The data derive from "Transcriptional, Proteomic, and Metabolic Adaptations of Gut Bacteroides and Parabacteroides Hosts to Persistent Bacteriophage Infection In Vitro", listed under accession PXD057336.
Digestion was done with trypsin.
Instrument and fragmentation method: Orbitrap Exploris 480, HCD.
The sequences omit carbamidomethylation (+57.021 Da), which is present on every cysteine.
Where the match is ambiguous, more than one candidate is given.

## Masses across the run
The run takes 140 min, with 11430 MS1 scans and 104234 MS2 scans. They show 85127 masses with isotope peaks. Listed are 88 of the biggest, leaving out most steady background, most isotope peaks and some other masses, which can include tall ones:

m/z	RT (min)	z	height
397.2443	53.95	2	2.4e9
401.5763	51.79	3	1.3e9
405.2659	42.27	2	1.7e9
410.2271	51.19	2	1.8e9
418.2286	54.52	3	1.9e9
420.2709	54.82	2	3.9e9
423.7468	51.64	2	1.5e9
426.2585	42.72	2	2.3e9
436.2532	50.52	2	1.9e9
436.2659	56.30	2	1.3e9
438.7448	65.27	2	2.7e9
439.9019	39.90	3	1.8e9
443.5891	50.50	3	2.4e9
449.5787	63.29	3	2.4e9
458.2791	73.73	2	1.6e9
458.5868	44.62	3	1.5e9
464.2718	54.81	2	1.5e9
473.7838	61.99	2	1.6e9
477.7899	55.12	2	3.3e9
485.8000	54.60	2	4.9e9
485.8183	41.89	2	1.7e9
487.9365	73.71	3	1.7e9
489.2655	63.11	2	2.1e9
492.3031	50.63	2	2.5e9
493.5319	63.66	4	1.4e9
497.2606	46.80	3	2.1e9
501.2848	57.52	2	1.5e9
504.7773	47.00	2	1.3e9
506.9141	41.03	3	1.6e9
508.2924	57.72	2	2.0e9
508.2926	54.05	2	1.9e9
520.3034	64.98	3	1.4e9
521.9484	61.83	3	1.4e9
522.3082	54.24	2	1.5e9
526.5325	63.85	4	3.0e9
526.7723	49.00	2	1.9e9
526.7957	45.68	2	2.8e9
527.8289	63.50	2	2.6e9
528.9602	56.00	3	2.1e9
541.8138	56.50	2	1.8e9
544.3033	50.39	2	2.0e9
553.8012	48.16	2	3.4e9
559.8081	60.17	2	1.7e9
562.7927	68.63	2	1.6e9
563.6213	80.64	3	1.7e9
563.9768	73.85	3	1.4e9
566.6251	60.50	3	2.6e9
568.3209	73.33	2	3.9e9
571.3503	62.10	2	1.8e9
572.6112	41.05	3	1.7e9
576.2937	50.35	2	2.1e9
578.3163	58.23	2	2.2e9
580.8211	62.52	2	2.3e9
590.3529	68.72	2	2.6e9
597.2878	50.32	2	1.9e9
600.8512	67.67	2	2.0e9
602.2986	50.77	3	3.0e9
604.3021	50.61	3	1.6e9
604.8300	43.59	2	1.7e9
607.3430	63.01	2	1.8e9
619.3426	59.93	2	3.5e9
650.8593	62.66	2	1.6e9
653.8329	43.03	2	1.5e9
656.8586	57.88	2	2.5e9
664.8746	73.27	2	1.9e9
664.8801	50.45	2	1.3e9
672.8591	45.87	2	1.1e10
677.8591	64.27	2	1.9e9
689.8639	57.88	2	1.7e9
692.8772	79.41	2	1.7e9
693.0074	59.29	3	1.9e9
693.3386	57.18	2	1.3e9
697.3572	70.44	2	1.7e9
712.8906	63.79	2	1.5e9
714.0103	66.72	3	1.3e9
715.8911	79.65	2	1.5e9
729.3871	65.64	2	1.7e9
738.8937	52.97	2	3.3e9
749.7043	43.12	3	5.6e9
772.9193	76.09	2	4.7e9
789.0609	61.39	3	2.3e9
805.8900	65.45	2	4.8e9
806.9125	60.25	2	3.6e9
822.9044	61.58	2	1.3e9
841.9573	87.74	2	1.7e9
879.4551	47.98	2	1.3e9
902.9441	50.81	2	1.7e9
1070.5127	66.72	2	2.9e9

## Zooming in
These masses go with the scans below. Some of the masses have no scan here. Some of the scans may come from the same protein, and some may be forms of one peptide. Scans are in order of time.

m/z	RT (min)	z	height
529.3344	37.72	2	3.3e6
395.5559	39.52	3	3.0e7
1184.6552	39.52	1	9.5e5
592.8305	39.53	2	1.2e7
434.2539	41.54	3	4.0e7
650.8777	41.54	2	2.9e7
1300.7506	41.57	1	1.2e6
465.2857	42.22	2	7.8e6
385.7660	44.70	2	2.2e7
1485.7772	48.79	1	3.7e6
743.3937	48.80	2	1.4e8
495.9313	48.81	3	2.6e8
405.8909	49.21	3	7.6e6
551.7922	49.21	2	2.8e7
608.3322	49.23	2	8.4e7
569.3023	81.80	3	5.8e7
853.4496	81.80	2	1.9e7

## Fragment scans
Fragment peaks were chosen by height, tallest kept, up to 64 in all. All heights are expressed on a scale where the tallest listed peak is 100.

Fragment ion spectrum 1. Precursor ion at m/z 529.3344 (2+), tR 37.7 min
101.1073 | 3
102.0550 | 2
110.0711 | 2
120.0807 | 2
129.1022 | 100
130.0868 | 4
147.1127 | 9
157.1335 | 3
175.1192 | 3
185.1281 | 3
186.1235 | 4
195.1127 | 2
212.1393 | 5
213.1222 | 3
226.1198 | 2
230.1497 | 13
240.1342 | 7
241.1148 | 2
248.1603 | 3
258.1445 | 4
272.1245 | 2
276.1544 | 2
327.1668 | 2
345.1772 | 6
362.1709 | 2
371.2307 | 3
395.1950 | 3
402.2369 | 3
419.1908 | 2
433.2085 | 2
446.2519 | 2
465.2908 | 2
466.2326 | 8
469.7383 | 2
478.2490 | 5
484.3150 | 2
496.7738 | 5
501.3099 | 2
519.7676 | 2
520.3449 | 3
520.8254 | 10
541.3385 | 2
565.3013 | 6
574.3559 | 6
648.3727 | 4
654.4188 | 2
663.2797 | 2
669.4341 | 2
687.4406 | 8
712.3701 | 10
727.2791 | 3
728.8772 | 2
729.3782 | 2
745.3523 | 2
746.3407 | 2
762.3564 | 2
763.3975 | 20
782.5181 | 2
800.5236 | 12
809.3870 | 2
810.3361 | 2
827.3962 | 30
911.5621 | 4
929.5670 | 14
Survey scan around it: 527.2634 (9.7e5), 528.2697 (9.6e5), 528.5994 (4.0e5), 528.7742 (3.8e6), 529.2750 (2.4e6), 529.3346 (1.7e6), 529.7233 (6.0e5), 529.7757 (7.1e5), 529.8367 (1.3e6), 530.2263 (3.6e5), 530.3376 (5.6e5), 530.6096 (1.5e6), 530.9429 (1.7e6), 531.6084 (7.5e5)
Identified fragments: y1 147.11 | y2 276.15 | y5 574.36 | y6 687.44 | y7 800.52 | y8 929.57 | y8(2+) 465.29 | b2 258.14 | b3 371.23 | b4 484.32 | b5 541.34 | b6 669.43 | b7 782.52 | b8 911.56 | y1-18 129.10 | y1-17 130.09 | b2-18 240.13 | b2-17 241.11 | a1 101.11 | a2 230.15 | p-17(2+) 520.83 | E immonium 102.06
Putative peptide: KEIIGKLEK (99%)
From: Small ribosomal subunit protein bS1 (DW712_15635, A0A414L768, Bacteroides intestinalis)
Probably mixed in: TKDFVAM[+15.9949]TK (2+), giving y2 248.16 | b3 345.18 | y3 395.20 | y4 466.23 | y5 565.30 | y6 712.37 | b7 809.39 | y7 827.40

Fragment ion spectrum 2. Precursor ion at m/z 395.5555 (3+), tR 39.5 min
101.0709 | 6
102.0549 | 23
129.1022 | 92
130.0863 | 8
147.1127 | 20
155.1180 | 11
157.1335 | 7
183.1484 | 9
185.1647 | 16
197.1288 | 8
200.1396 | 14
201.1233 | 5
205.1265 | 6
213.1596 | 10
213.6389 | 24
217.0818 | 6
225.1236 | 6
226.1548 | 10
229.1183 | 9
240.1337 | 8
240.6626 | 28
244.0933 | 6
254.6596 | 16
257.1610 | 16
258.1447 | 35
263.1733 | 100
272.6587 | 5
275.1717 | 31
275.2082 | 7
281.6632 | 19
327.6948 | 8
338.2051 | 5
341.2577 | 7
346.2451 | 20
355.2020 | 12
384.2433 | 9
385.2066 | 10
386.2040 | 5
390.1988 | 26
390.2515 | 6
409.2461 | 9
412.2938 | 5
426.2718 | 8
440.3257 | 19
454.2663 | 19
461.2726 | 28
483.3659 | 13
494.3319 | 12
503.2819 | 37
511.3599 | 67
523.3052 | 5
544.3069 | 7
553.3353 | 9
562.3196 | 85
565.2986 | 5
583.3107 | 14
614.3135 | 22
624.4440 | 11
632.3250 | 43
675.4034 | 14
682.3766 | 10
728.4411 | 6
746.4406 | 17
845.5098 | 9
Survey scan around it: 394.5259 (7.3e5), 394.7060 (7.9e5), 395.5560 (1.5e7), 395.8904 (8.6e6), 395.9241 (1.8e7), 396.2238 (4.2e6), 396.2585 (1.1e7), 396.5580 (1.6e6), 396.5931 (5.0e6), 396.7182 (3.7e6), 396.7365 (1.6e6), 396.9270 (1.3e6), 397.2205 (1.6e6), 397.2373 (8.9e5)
Identified fragments: y1 147.11 | y2 275.17 | y3 390.20 | y4 503.28 | y5 632.33 | y9(2+) 544.31 | b2 226.15 | b3 355.20 | b4 454.27 | b5 553.34 | b6 682.38 | y1-18 129.10 | y1-17 130.09 | y2-18 257.16 | y2-17 258.14 | y5-18 614.31 | a4 426.27 | Q immonium 101.07 | E immonium 102.05
Putative peptide: PKEVVELDQK (99%)
From: Small ribosomal subunit protein bS1 (DW712_15635, A0A414L768, Bacteroides intestinalis)

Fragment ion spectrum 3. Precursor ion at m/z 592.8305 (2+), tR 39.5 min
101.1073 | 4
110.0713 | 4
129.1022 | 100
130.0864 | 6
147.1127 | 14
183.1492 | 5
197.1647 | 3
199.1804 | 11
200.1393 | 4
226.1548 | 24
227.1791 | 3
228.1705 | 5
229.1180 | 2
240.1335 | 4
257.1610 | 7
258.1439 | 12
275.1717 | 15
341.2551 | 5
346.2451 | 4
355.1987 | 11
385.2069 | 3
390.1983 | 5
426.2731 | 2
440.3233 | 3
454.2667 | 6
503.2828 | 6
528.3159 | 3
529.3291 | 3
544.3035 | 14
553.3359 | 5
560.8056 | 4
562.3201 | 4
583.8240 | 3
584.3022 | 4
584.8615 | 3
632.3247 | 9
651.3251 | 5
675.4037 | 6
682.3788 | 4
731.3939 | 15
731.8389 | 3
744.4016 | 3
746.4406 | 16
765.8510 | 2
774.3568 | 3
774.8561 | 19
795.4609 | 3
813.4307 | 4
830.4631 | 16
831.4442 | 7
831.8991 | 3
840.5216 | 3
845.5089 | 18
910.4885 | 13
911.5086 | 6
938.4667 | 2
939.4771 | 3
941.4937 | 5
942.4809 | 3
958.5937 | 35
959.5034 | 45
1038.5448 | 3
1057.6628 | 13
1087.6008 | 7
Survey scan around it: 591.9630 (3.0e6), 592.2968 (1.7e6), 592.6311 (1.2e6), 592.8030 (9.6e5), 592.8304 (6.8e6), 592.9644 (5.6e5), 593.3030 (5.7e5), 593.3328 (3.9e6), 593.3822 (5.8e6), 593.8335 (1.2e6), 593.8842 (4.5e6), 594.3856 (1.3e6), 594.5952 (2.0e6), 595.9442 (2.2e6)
The same neutral mass as scan 2, in a different charge state and at about the same time. Shared peaks include scan 2's b5, b6, y1, y2, y3, y4, y5 and y9(2+).
Identified fragments: y1 147.11 | y2 275.17 | y3 390.20 | y4 503.28 | y5 632.32 | y6 731.39 | y7 830.46 | y8 959.50 | y9 1087.60 | y9(2+) 544.30 | b2 226.15 | b3 355.20 | b4 454.27 | b5 553.34 | b6 682.38 | b7 795.46 | b8 910.49 | b9 1038.54 | y1-18 129.10 | y1-17 130.09 | y2-18 257.16 | y2-17 258.14 | y7-17 813.43 | y8-18 941.49 | y8-17 942.48 | a4 426.27 | p-18(2+) 583.82 | int. EV 229.12 | K immonium 101.11
Putative peptide: PKEVVELDQK (99%)
From: Small ribosomal subunit protein bS1 (DW712_15635, A0A414L768, Bacteroides intestinalis)

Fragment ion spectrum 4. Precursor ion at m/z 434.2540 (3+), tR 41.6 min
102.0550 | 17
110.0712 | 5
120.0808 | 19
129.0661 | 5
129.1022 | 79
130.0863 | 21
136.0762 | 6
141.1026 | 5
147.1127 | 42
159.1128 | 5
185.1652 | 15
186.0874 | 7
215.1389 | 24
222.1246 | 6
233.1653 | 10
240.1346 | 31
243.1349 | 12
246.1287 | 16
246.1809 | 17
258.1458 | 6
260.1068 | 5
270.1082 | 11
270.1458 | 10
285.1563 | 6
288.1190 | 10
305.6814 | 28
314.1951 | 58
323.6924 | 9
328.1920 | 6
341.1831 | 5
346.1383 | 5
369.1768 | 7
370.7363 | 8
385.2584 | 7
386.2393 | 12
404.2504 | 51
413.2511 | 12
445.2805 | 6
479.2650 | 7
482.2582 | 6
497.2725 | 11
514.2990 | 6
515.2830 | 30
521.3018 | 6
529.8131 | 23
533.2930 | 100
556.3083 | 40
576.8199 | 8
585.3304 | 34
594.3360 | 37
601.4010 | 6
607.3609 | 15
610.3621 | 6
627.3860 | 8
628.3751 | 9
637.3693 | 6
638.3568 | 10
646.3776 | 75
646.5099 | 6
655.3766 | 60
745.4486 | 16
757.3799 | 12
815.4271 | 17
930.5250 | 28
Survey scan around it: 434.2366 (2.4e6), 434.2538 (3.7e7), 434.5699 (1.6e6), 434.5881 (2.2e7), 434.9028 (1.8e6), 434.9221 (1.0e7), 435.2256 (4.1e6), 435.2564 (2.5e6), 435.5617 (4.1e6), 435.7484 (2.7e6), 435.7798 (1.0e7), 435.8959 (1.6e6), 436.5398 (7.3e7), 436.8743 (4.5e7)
Identified fragments: y1 147.11 | y2 246.18 | y4 404.25 | y5 533.29 | y6 646.38 | y6(2+) 323.69 | y7 745.45 | y9 930.53 | y10(2+) 529.81 | y11(2+) 594.34 | b2 243.13 | b5 556.31 | b6 655.38 | b6(2+) 328.19 | y1-18 129.10 | y1-17 130.09 | y4-18 386.24 | y5-18 515.28 | y5-18(2+) 258.15 | y10-17(2+) 521.30 | y11-18(2+) 585.33 | b5-17(2+) 270.15 | b6-18 637.37 | b6-17 638.36 | a2 215.14 | a6 627.39 | int. GQ 186.09 | int. EGT-18 270.11 | int. GQV 285.16 | int. EGT 288.12 | int. KGQV 413.25 | E immonium 102.06
Putative peptide: LEKGQVLEGTVK (99%)
From: Small ribosomal subunit protein bS1 (DW712_15635, A0A414L768, Bacteroides intestinalis)

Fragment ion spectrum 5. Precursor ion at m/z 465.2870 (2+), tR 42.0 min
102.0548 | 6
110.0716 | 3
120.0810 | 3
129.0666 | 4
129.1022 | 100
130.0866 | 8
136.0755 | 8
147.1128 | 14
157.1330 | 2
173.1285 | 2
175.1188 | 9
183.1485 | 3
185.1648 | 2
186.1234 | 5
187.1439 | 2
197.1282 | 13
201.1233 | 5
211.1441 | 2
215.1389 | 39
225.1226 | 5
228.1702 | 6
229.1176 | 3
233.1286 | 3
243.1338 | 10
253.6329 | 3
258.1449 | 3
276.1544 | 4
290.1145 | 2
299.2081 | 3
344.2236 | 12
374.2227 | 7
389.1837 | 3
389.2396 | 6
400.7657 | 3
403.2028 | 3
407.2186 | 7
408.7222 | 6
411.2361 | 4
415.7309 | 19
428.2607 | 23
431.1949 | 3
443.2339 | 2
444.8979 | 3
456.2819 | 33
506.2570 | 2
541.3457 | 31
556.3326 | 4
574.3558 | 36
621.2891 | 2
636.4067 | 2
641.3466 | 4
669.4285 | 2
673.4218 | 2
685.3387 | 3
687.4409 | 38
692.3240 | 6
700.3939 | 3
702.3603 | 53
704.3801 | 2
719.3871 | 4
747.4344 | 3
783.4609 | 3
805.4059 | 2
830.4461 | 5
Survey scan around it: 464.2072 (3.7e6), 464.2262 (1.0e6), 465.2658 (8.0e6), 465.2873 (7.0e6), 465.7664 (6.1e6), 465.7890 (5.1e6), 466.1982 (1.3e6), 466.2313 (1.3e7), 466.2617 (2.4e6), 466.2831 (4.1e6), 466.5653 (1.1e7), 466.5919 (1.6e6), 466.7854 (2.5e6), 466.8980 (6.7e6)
Compared with scan 1, the neutral mass is about 128.09 Da lighter. Recurring here: scan 1's y1, y2, y5 and y6. Moved by the same mass: scan 1's b3 to 243.13 (b2 here), b8 to 783.46 (b7 here).
Identified fragments: y1 147.11 | y2 276.15 | y3 389.24 | y5 574.36 | y6 687.44 | y6(2+) 344.22 | y7(2+) 400.77 | b2 243.13 | b7 783.46 | y1-18 129.10 | y1-17 130.09 | y2-18 258.14 | y6-18 669.43 | b2-18 225.12 | b6-18 636.41 | a1 102.05 | a2 215.14 | p-18(2+) 456.28 | int. IGK 299.21
Putative peptide: EIIGKLEK (95%)
From: Small ribosomal subunit protein bS1 (DW712_15635, A0A414L768, Bacteroides intestinalis)
Probably mixed in: M[+15.9949]PALYIADGHHR (3+), giving y1 175.12 | y4 506.26 | y5 621.29 | y6 692.32 | y7 805.41

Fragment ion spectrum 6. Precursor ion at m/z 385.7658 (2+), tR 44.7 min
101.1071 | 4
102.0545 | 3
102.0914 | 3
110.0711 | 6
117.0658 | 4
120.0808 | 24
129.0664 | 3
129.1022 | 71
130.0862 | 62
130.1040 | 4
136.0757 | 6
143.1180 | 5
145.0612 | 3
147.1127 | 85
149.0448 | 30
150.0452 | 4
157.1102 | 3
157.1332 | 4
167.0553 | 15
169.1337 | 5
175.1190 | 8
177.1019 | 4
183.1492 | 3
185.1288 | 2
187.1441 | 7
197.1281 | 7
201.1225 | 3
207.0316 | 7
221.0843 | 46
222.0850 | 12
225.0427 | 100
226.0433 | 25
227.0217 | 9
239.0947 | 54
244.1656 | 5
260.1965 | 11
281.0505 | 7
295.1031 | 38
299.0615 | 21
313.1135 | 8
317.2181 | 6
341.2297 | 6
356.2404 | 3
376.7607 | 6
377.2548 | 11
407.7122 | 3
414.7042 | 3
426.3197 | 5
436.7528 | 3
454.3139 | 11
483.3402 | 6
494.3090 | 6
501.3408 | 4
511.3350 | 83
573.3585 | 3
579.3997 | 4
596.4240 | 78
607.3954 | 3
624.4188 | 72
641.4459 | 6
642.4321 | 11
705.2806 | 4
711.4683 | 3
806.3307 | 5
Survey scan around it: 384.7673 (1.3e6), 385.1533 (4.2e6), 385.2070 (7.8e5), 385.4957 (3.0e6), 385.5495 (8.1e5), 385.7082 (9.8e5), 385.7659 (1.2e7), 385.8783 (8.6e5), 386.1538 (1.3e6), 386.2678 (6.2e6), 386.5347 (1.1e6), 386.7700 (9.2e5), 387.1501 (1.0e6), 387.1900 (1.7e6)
Identified fragments: y1 147.11 | y2 260.20 | y3 317.22 | y5 501.34 | b3 341.23 | b4 454.31 | b5 511.34 | b6 624.42 | y1-18 129.10 | y1-17 130.09 | b5-17 494.31 | b6-17 607.40 | a4 426.32 | a5 483.34 | a6 596.42 | p-18(2+) 376.76 | p-17(2+) 377.25 | K immonium 101.11 | y1-18 isotope 130.10
Putative peptide: RIALGLK (98%)
From: Small ribosomal subunit protein bS1 (DW712_15635, A0A414L768, Bacteroides intestinalis)

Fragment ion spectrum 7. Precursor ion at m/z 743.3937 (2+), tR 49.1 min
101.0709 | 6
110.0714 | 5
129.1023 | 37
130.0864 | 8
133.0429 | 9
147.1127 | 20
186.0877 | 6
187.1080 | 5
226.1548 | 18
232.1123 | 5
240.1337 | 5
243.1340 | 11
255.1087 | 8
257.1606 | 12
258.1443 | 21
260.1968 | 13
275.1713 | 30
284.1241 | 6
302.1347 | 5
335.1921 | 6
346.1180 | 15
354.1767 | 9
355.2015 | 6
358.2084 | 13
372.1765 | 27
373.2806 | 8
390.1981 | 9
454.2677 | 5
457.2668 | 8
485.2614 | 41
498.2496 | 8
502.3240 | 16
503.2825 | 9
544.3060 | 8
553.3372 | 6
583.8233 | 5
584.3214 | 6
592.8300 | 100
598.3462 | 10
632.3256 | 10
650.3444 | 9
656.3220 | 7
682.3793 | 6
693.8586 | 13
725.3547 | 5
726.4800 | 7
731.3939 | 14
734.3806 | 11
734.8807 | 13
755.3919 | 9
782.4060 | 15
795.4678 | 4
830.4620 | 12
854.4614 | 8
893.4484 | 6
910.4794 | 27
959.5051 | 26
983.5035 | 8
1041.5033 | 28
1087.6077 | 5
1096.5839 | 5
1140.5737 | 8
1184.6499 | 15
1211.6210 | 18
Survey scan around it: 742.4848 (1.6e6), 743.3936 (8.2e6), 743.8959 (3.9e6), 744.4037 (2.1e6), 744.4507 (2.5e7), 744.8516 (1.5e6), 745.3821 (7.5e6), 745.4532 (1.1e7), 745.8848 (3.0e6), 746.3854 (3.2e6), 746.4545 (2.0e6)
Against scan 3, the neutral mass is about 301.13 Da heavier. Shared peaks include that scan's y3, y4, y5, y6, y7, y8, y9 and y9(2+). Shifted by that mass: that scan's b3 to 656.32 (b6 here), b4 to 755.39 (b7 here), b5 to 854.46 (b8 here), b6 to 983.50 (b9 here), b7 to 1096.58 (b10 here).
Identified fragments: y1 147.11 | y2 275.17 | y3 390.20 | y4 503.28 | y5 632.33 | y6 731.39 | y7 830.46 | y8 959.51 | y9 1087.61 | y9(2+) 544.31 | y10 1184.65 | y10(2+) 592.83 | y11(2+) 650.34 | y12(2+) 693.86 | b2 187.11 | b3 302.13 | b6 656.32 | b7 755.39 | b8 854.46 | b9 983.50 | b10 1096.58 | b11 1211.62 | y1-18 129.10 | y1-17 130.09 | y2-18 257.16 | y2-17 258.14 | y10-18(2+) 583.82 | y10-17(2+) 584.32 | b3-18 284.12 | p-17(2+) 734.88 | int. PK 226.15 | int. EL 243.13 | int. PKEV 454.27 | int. PKEVV 553.34 | int. PKEVVE 682.38 | Q immonium 101.07
Putative peptide: VSDPKEVVELDQK (99%)
From: Small ribosomal subunit protein bS1 (DW712_15635, A0A414L768, Bacteroides intestinalis)
Probably mixed in: ANCVMQGNIYTSK (2+), giving b2 186.09 | y3 335.19 | b3 346.12 | y7 782.41 | y9 1041.50 | y10 1140.57

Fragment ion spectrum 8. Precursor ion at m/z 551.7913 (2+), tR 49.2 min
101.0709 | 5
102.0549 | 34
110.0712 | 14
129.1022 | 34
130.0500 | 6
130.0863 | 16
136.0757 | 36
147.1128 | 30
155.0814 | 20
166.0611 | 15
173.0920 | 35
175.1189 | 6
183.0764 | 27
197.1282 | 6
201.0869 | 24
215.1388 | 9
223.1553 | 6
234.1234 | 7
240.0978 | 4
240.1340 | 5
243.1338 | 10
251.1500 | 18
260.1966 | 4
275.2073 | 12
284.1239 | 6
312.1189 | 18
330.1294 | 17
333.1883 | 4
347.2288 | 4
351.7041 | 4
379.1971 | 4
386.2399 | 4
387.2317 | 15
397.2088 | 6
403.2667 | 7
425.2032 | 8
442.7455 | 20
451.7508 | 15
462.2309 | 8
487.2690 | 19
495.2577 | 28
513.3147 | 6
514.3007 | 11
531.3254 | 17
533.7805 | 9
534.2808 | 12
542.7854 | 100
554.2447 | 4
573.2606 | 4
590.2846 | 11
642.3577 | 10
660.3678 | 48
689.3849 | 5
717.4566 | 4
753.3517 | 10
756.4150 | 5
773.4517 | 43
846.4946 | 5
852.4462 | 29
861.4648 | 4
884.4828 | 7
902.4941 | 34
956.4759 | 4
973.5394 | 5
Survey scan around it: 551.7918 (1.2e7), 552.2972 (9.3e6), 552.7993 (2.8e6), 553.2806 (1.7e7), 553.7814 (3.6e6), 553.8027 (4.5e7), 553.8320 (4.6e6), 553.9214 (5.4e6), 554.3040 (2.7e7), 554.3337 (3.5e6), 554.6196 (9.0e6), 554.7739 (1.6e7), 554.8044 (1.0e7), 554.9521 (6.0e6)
Identified fragments: y1 147.11 | y2 275.21 | y3 403.27 | y4 531.33 | y5 660.37 | y6 773.45 | y6(2+) 387.23 | y7 902.49 | y7(2+) 451.75 | y8 973.54 | y8(2+) 487.27 | b2 201.09 | b3 330.13 | b8 956.48 | y1-18 129.10 | y1-17 130.09 | y3-17 386.24 | y4-18 513.31 | y4-17 514.30 | y5-18 642.36 | y7-18 884.48 | y7-18(2+) 442.75 | b2-18 183.08 | b3-18 312.12 | b4-18 425.20 | b5-18 554.24 | a1 102.05 | a2 173.09 | p-18(2+) 542.79 | int. EL-28 215.14 | int. EL 243.13 | Q immonium 101.07
Putative peptide: EAELEQQKK (99%)
From: Small ribosomal subunit protein bS1 (DW712_15635, A0A414L768, Bacteroides intestinalis)

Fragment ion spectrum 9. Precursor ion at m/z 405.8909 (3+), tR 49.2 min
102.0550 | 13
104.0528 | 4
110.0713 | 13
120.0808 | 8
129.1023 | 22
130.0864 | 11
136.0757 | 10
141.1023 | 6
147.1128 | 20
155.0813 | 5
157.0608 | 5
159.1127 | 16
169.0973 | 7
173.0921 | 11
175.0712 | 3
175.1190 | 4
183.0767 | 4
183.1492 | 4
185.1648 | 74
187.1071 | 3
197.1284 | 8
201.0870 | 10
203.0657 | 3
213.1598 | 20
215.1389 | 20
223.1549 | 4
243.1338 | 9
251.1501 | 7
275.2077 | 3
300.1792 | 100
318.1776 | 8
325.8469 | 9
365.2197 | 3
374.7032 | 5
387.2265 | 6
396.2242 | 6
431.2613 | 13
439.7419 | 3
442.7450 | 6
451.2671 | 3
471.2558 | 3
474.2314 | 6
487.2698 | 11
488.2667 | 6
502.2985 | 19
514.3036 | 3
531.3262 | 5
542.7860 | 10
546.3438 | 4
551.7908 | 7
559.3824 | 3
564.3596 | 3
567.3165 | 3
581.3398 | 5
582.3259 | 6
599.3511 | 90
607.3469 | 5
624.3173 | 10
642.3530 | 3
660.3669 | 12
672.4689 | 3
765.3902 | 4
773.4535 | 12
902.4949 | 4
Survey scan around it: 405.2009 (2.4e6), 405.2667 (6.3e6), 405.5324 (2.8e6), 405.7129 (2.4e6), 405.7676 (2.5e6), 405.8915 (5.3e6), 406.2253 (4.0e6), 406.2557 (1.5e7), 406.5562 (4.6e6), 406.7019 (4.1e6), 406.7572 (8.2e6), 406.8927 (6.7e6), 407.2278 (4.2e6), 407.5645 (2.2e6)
Relative to scan 8, the neutral mass is about 113.08 Da heavier. The two peak together, so the shorter may have broken off the longer in the ion source. The peaks in common include that scan's y1, y2, y4, y5, y6, y6(2+), y7 and y8(2+).
Identified fragments: y1 147.11 | y2 275.21 | y4 531.33 | y5 660.37 | y6 773.45 | y6(2+) 387.23 | y7 902.49 | y8(2+) 487.27 | y9(2+) 551.79 | b2 243.13 | y1-18 129.10 | y1-17 130.09 | y4-17 514.30 | y5-18 642.35 | y7-18(2+) 442.75 | y9-18(2+) 542.79 | a2 215.14 | E immonium 102.06
Putative peptide: IEAELEQQKK (99%)
From: Small ribosomal subunit protein bS1 (DW712_15635, A0A414L768, Bacteroides intestinalis)

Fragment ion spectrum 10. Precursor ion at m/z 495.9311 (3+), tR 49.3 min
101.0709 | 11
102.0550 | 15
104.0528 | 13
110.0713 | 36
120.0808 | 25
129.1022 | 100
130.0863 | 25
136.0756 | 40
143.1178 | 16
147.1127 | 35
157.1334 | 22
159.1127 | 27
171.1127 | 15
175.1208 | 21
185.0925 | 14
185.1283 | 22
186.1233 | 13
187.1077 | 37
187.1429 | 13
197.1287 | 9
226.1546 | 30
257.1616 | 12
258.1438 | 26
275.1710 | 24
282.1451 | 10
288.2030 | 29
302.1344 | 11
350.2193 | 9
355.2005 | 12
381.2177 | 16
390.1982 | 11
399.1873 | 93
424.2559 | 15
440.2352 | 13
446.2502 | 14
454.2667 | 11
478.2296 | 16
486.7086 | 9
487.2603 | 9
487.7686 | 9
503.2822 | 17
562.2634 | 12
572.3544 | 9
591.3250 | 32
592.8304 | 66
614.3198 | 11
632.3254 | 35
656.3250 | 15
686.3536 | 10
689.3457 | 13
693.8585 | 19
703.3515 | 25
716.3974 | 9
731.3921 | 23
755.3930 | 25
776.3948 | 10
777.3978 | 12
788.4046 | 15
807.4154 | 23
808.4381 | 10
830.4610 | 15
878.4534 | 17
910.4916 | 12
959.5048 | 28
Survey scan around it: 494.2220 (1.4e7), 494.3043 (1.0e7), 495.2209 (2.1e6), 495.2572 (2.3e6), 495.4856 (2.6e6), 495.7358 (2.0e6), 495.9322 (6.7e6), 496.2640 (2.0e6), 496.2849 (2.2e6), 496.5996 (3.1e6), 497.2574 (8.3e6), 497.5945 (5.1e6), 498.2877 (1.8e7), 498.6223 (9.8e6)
Same neutral mass as scan 7, in a different charge state and at about the same time. Shared peaks include scan 7's y3, y4, y5, y6, y7, y8, y10(2+) and y12(2+).
Identified fragments: y1 147.11 | y2 275.17 | y3 390.20 | y4 503.28 | y5 632.33 | y6 731.39 | y7 830.46 | y8 959.50 | y10(2+) 592.83 | y12(2+) 693.86 | b2 187.11 | b3 302.13 | b4 399.19 | b6 656.33 | b7 755.39 | y1-18 129.10 | y1-17 130.09 | y2-18 257.16 | y2-17 258.14 | y5-18 614.32 | a2 159.11 | int. PK 226.15 | int. PKE 355.20 | int. PKEV 454.27 | Q immonium 101.07 | E immonium 102.06
Putative peptide: VSDPKEVVELDQK (99%)
From: Small ribosomal subunit protein bS1 (DW712_15635, A0A414L768, Bacteroides intestinalis)

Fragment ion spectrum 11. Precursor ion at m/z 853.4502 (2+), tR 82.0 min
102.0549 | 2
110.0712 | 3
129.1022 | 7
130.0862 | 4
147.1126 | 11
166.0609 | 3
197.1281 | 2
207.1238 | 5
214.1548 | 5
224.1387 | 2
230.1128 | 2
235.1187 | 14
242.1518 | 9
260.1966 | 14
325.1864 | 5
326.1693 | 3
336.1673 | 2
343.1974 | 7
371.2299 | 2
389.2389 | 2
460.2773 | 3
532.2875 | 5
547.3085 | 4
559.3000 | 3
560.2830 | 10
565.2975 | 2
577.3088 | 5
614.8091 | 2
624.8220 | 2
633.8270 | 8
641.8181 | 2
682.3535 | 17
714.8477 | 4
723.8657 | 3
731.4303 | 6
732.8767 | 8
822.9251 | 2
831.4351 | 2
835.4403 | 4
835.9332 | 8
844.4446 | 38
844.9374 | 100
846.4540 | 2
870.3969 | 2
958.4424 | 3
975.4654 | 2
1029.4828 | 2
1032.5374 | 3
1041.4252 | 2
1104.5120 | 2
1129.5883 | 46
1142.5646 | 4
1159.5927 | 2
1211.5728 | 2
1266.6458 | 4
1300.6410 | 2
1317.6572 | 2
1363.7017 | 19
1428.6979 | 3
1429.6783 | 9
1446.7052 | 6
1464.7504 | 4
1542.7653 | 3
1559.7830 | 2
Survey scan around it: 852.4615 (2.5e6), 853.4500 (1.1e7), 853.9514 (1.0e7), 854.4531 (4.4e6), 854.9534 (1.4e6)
Identified fragments: y1 147.11 | y2 260.20 | y3 389.24 | y4 460.28 | y5 547.31 | y7 731.43 | y8 846.45 | y9 1032.54 | y10 1129.59 | y10(2+) 565.30 | y11 1266.65 | y11(2+) 633.83 | y12 1363.70 | y12(2+) 682.35 | y13 1464.75 | y13(2+) 732.88 | b2 242.15 | b3 343.20 | b5 577.31 | b8 975.47 | b10 1159.59 | b12 1317.66 | b13 1446.71 | b14 1559.78 | y1-18 129.10 | y1-17 130.09 | y3-18 371.23 | y11-18(2+) 624.82 | b2-18 224.14 | b3-18 325.19 | b3-17 326.17 | b5-18 559.30 | b5-17 560.28 | b8-17 958.44 | b9-17 1029.48 | b10-17 1142.56 | b11-18(2+) 614.81 | b12-17 1300.64 | b13-18 1428.70 | b13-17 1429.68 | b13-18(2+) 714.85 | b14-17 1542.77 | a2 214.15 | p-18(2+) 844.44 | p-17(2+) 844.94 | int. PH-28 207.12 | int. PH 235.12 | int. TPH 336.17 | E immonium 102.05 | H immonium 110.07
Putative peptide: QLTPHPWDALSAELK (99%)
From: Small ribosomal subunit protein bS1 (DW712_15635, A0A414L768, Bacteroides intestinalis)

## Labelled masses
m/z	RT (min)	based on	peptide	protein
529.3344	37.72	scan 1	KEIIGKLEK	Small ribosomal subunit protein bS1 (A0A414L768)
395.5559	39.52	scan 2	PKEVVELDQK	Small ribosomal subunit protein bS1 (A0A414L768)
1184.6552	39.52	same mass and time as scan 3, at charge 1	PKEVVELDQK	Small ribosomal subunit protein bS1 (A0A414L768)
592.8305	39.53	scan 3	PKEVVELDQK	Small ribosomal subunit protein bS1 (A0A414L768)
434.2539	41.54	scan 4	LEKGQVLEGTVK	Small ribosomal subunit protein bS1 (A0A414L768)
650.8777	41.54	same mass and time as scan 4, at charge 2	LEKGQVLEGTVK	Small ribosomal subunit protein bS1 (A0A414L768)
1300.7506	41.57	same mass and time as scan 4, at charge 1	LEKGQVLEGTVK	Small ribosomal subunit protein bS1 (A0A414L768)
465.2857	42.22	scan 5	EIIGKLEK	Small ribosomal subunit protein bS1 (A0A414L768)
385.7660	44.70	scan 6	RIALGLK	Small ribosomal subunit protein bS1 (A0A414L768)
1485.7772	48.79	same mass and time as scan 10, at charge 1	VSDPKEVVELDQK	Small ribosomal subunit protein bS1 (A0A414L768)
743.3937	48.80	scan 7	VSDPKEVVELDQK	Small ribosomal subunit protein bS1 (A0A414L768)
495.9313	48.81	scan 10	VSDPKEVVELDQK	Small ribosomal subunit protein bS1 (A0A414L768)
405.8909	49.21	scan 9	IEAELEQQKK	Small ribosomal subunit protein bS1 (A0A414L768)
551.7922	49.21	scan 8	EAELEQQKK	Small ribosomal subunit protein bS1 (A0A414L768)
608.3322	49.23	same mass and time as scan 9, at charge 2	IEAELEQQKK	Small ribosomal subunit protein bS1 (A0A414L768)
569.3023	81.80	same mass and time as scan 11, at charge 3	QLTPHPWDALSAELK	Small ribosomal subunit protein bS1 (A0A414L768)
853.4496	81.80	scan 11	QLTPHPWDALSAELK	Small ribosomal subunit protein bS1 (A0A414L768)

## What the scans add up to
- Scans 1, 2, 3, 4, 5, 6, 7, 8, 9, 10 and 11: 9 peptides of Small ribosomal subunit protein bS1 (DW712_15635, A0A414L768, Bacteroides intestinalis). These scans cover residues 196-222, 250-262 and 276-297 of its 598 residues.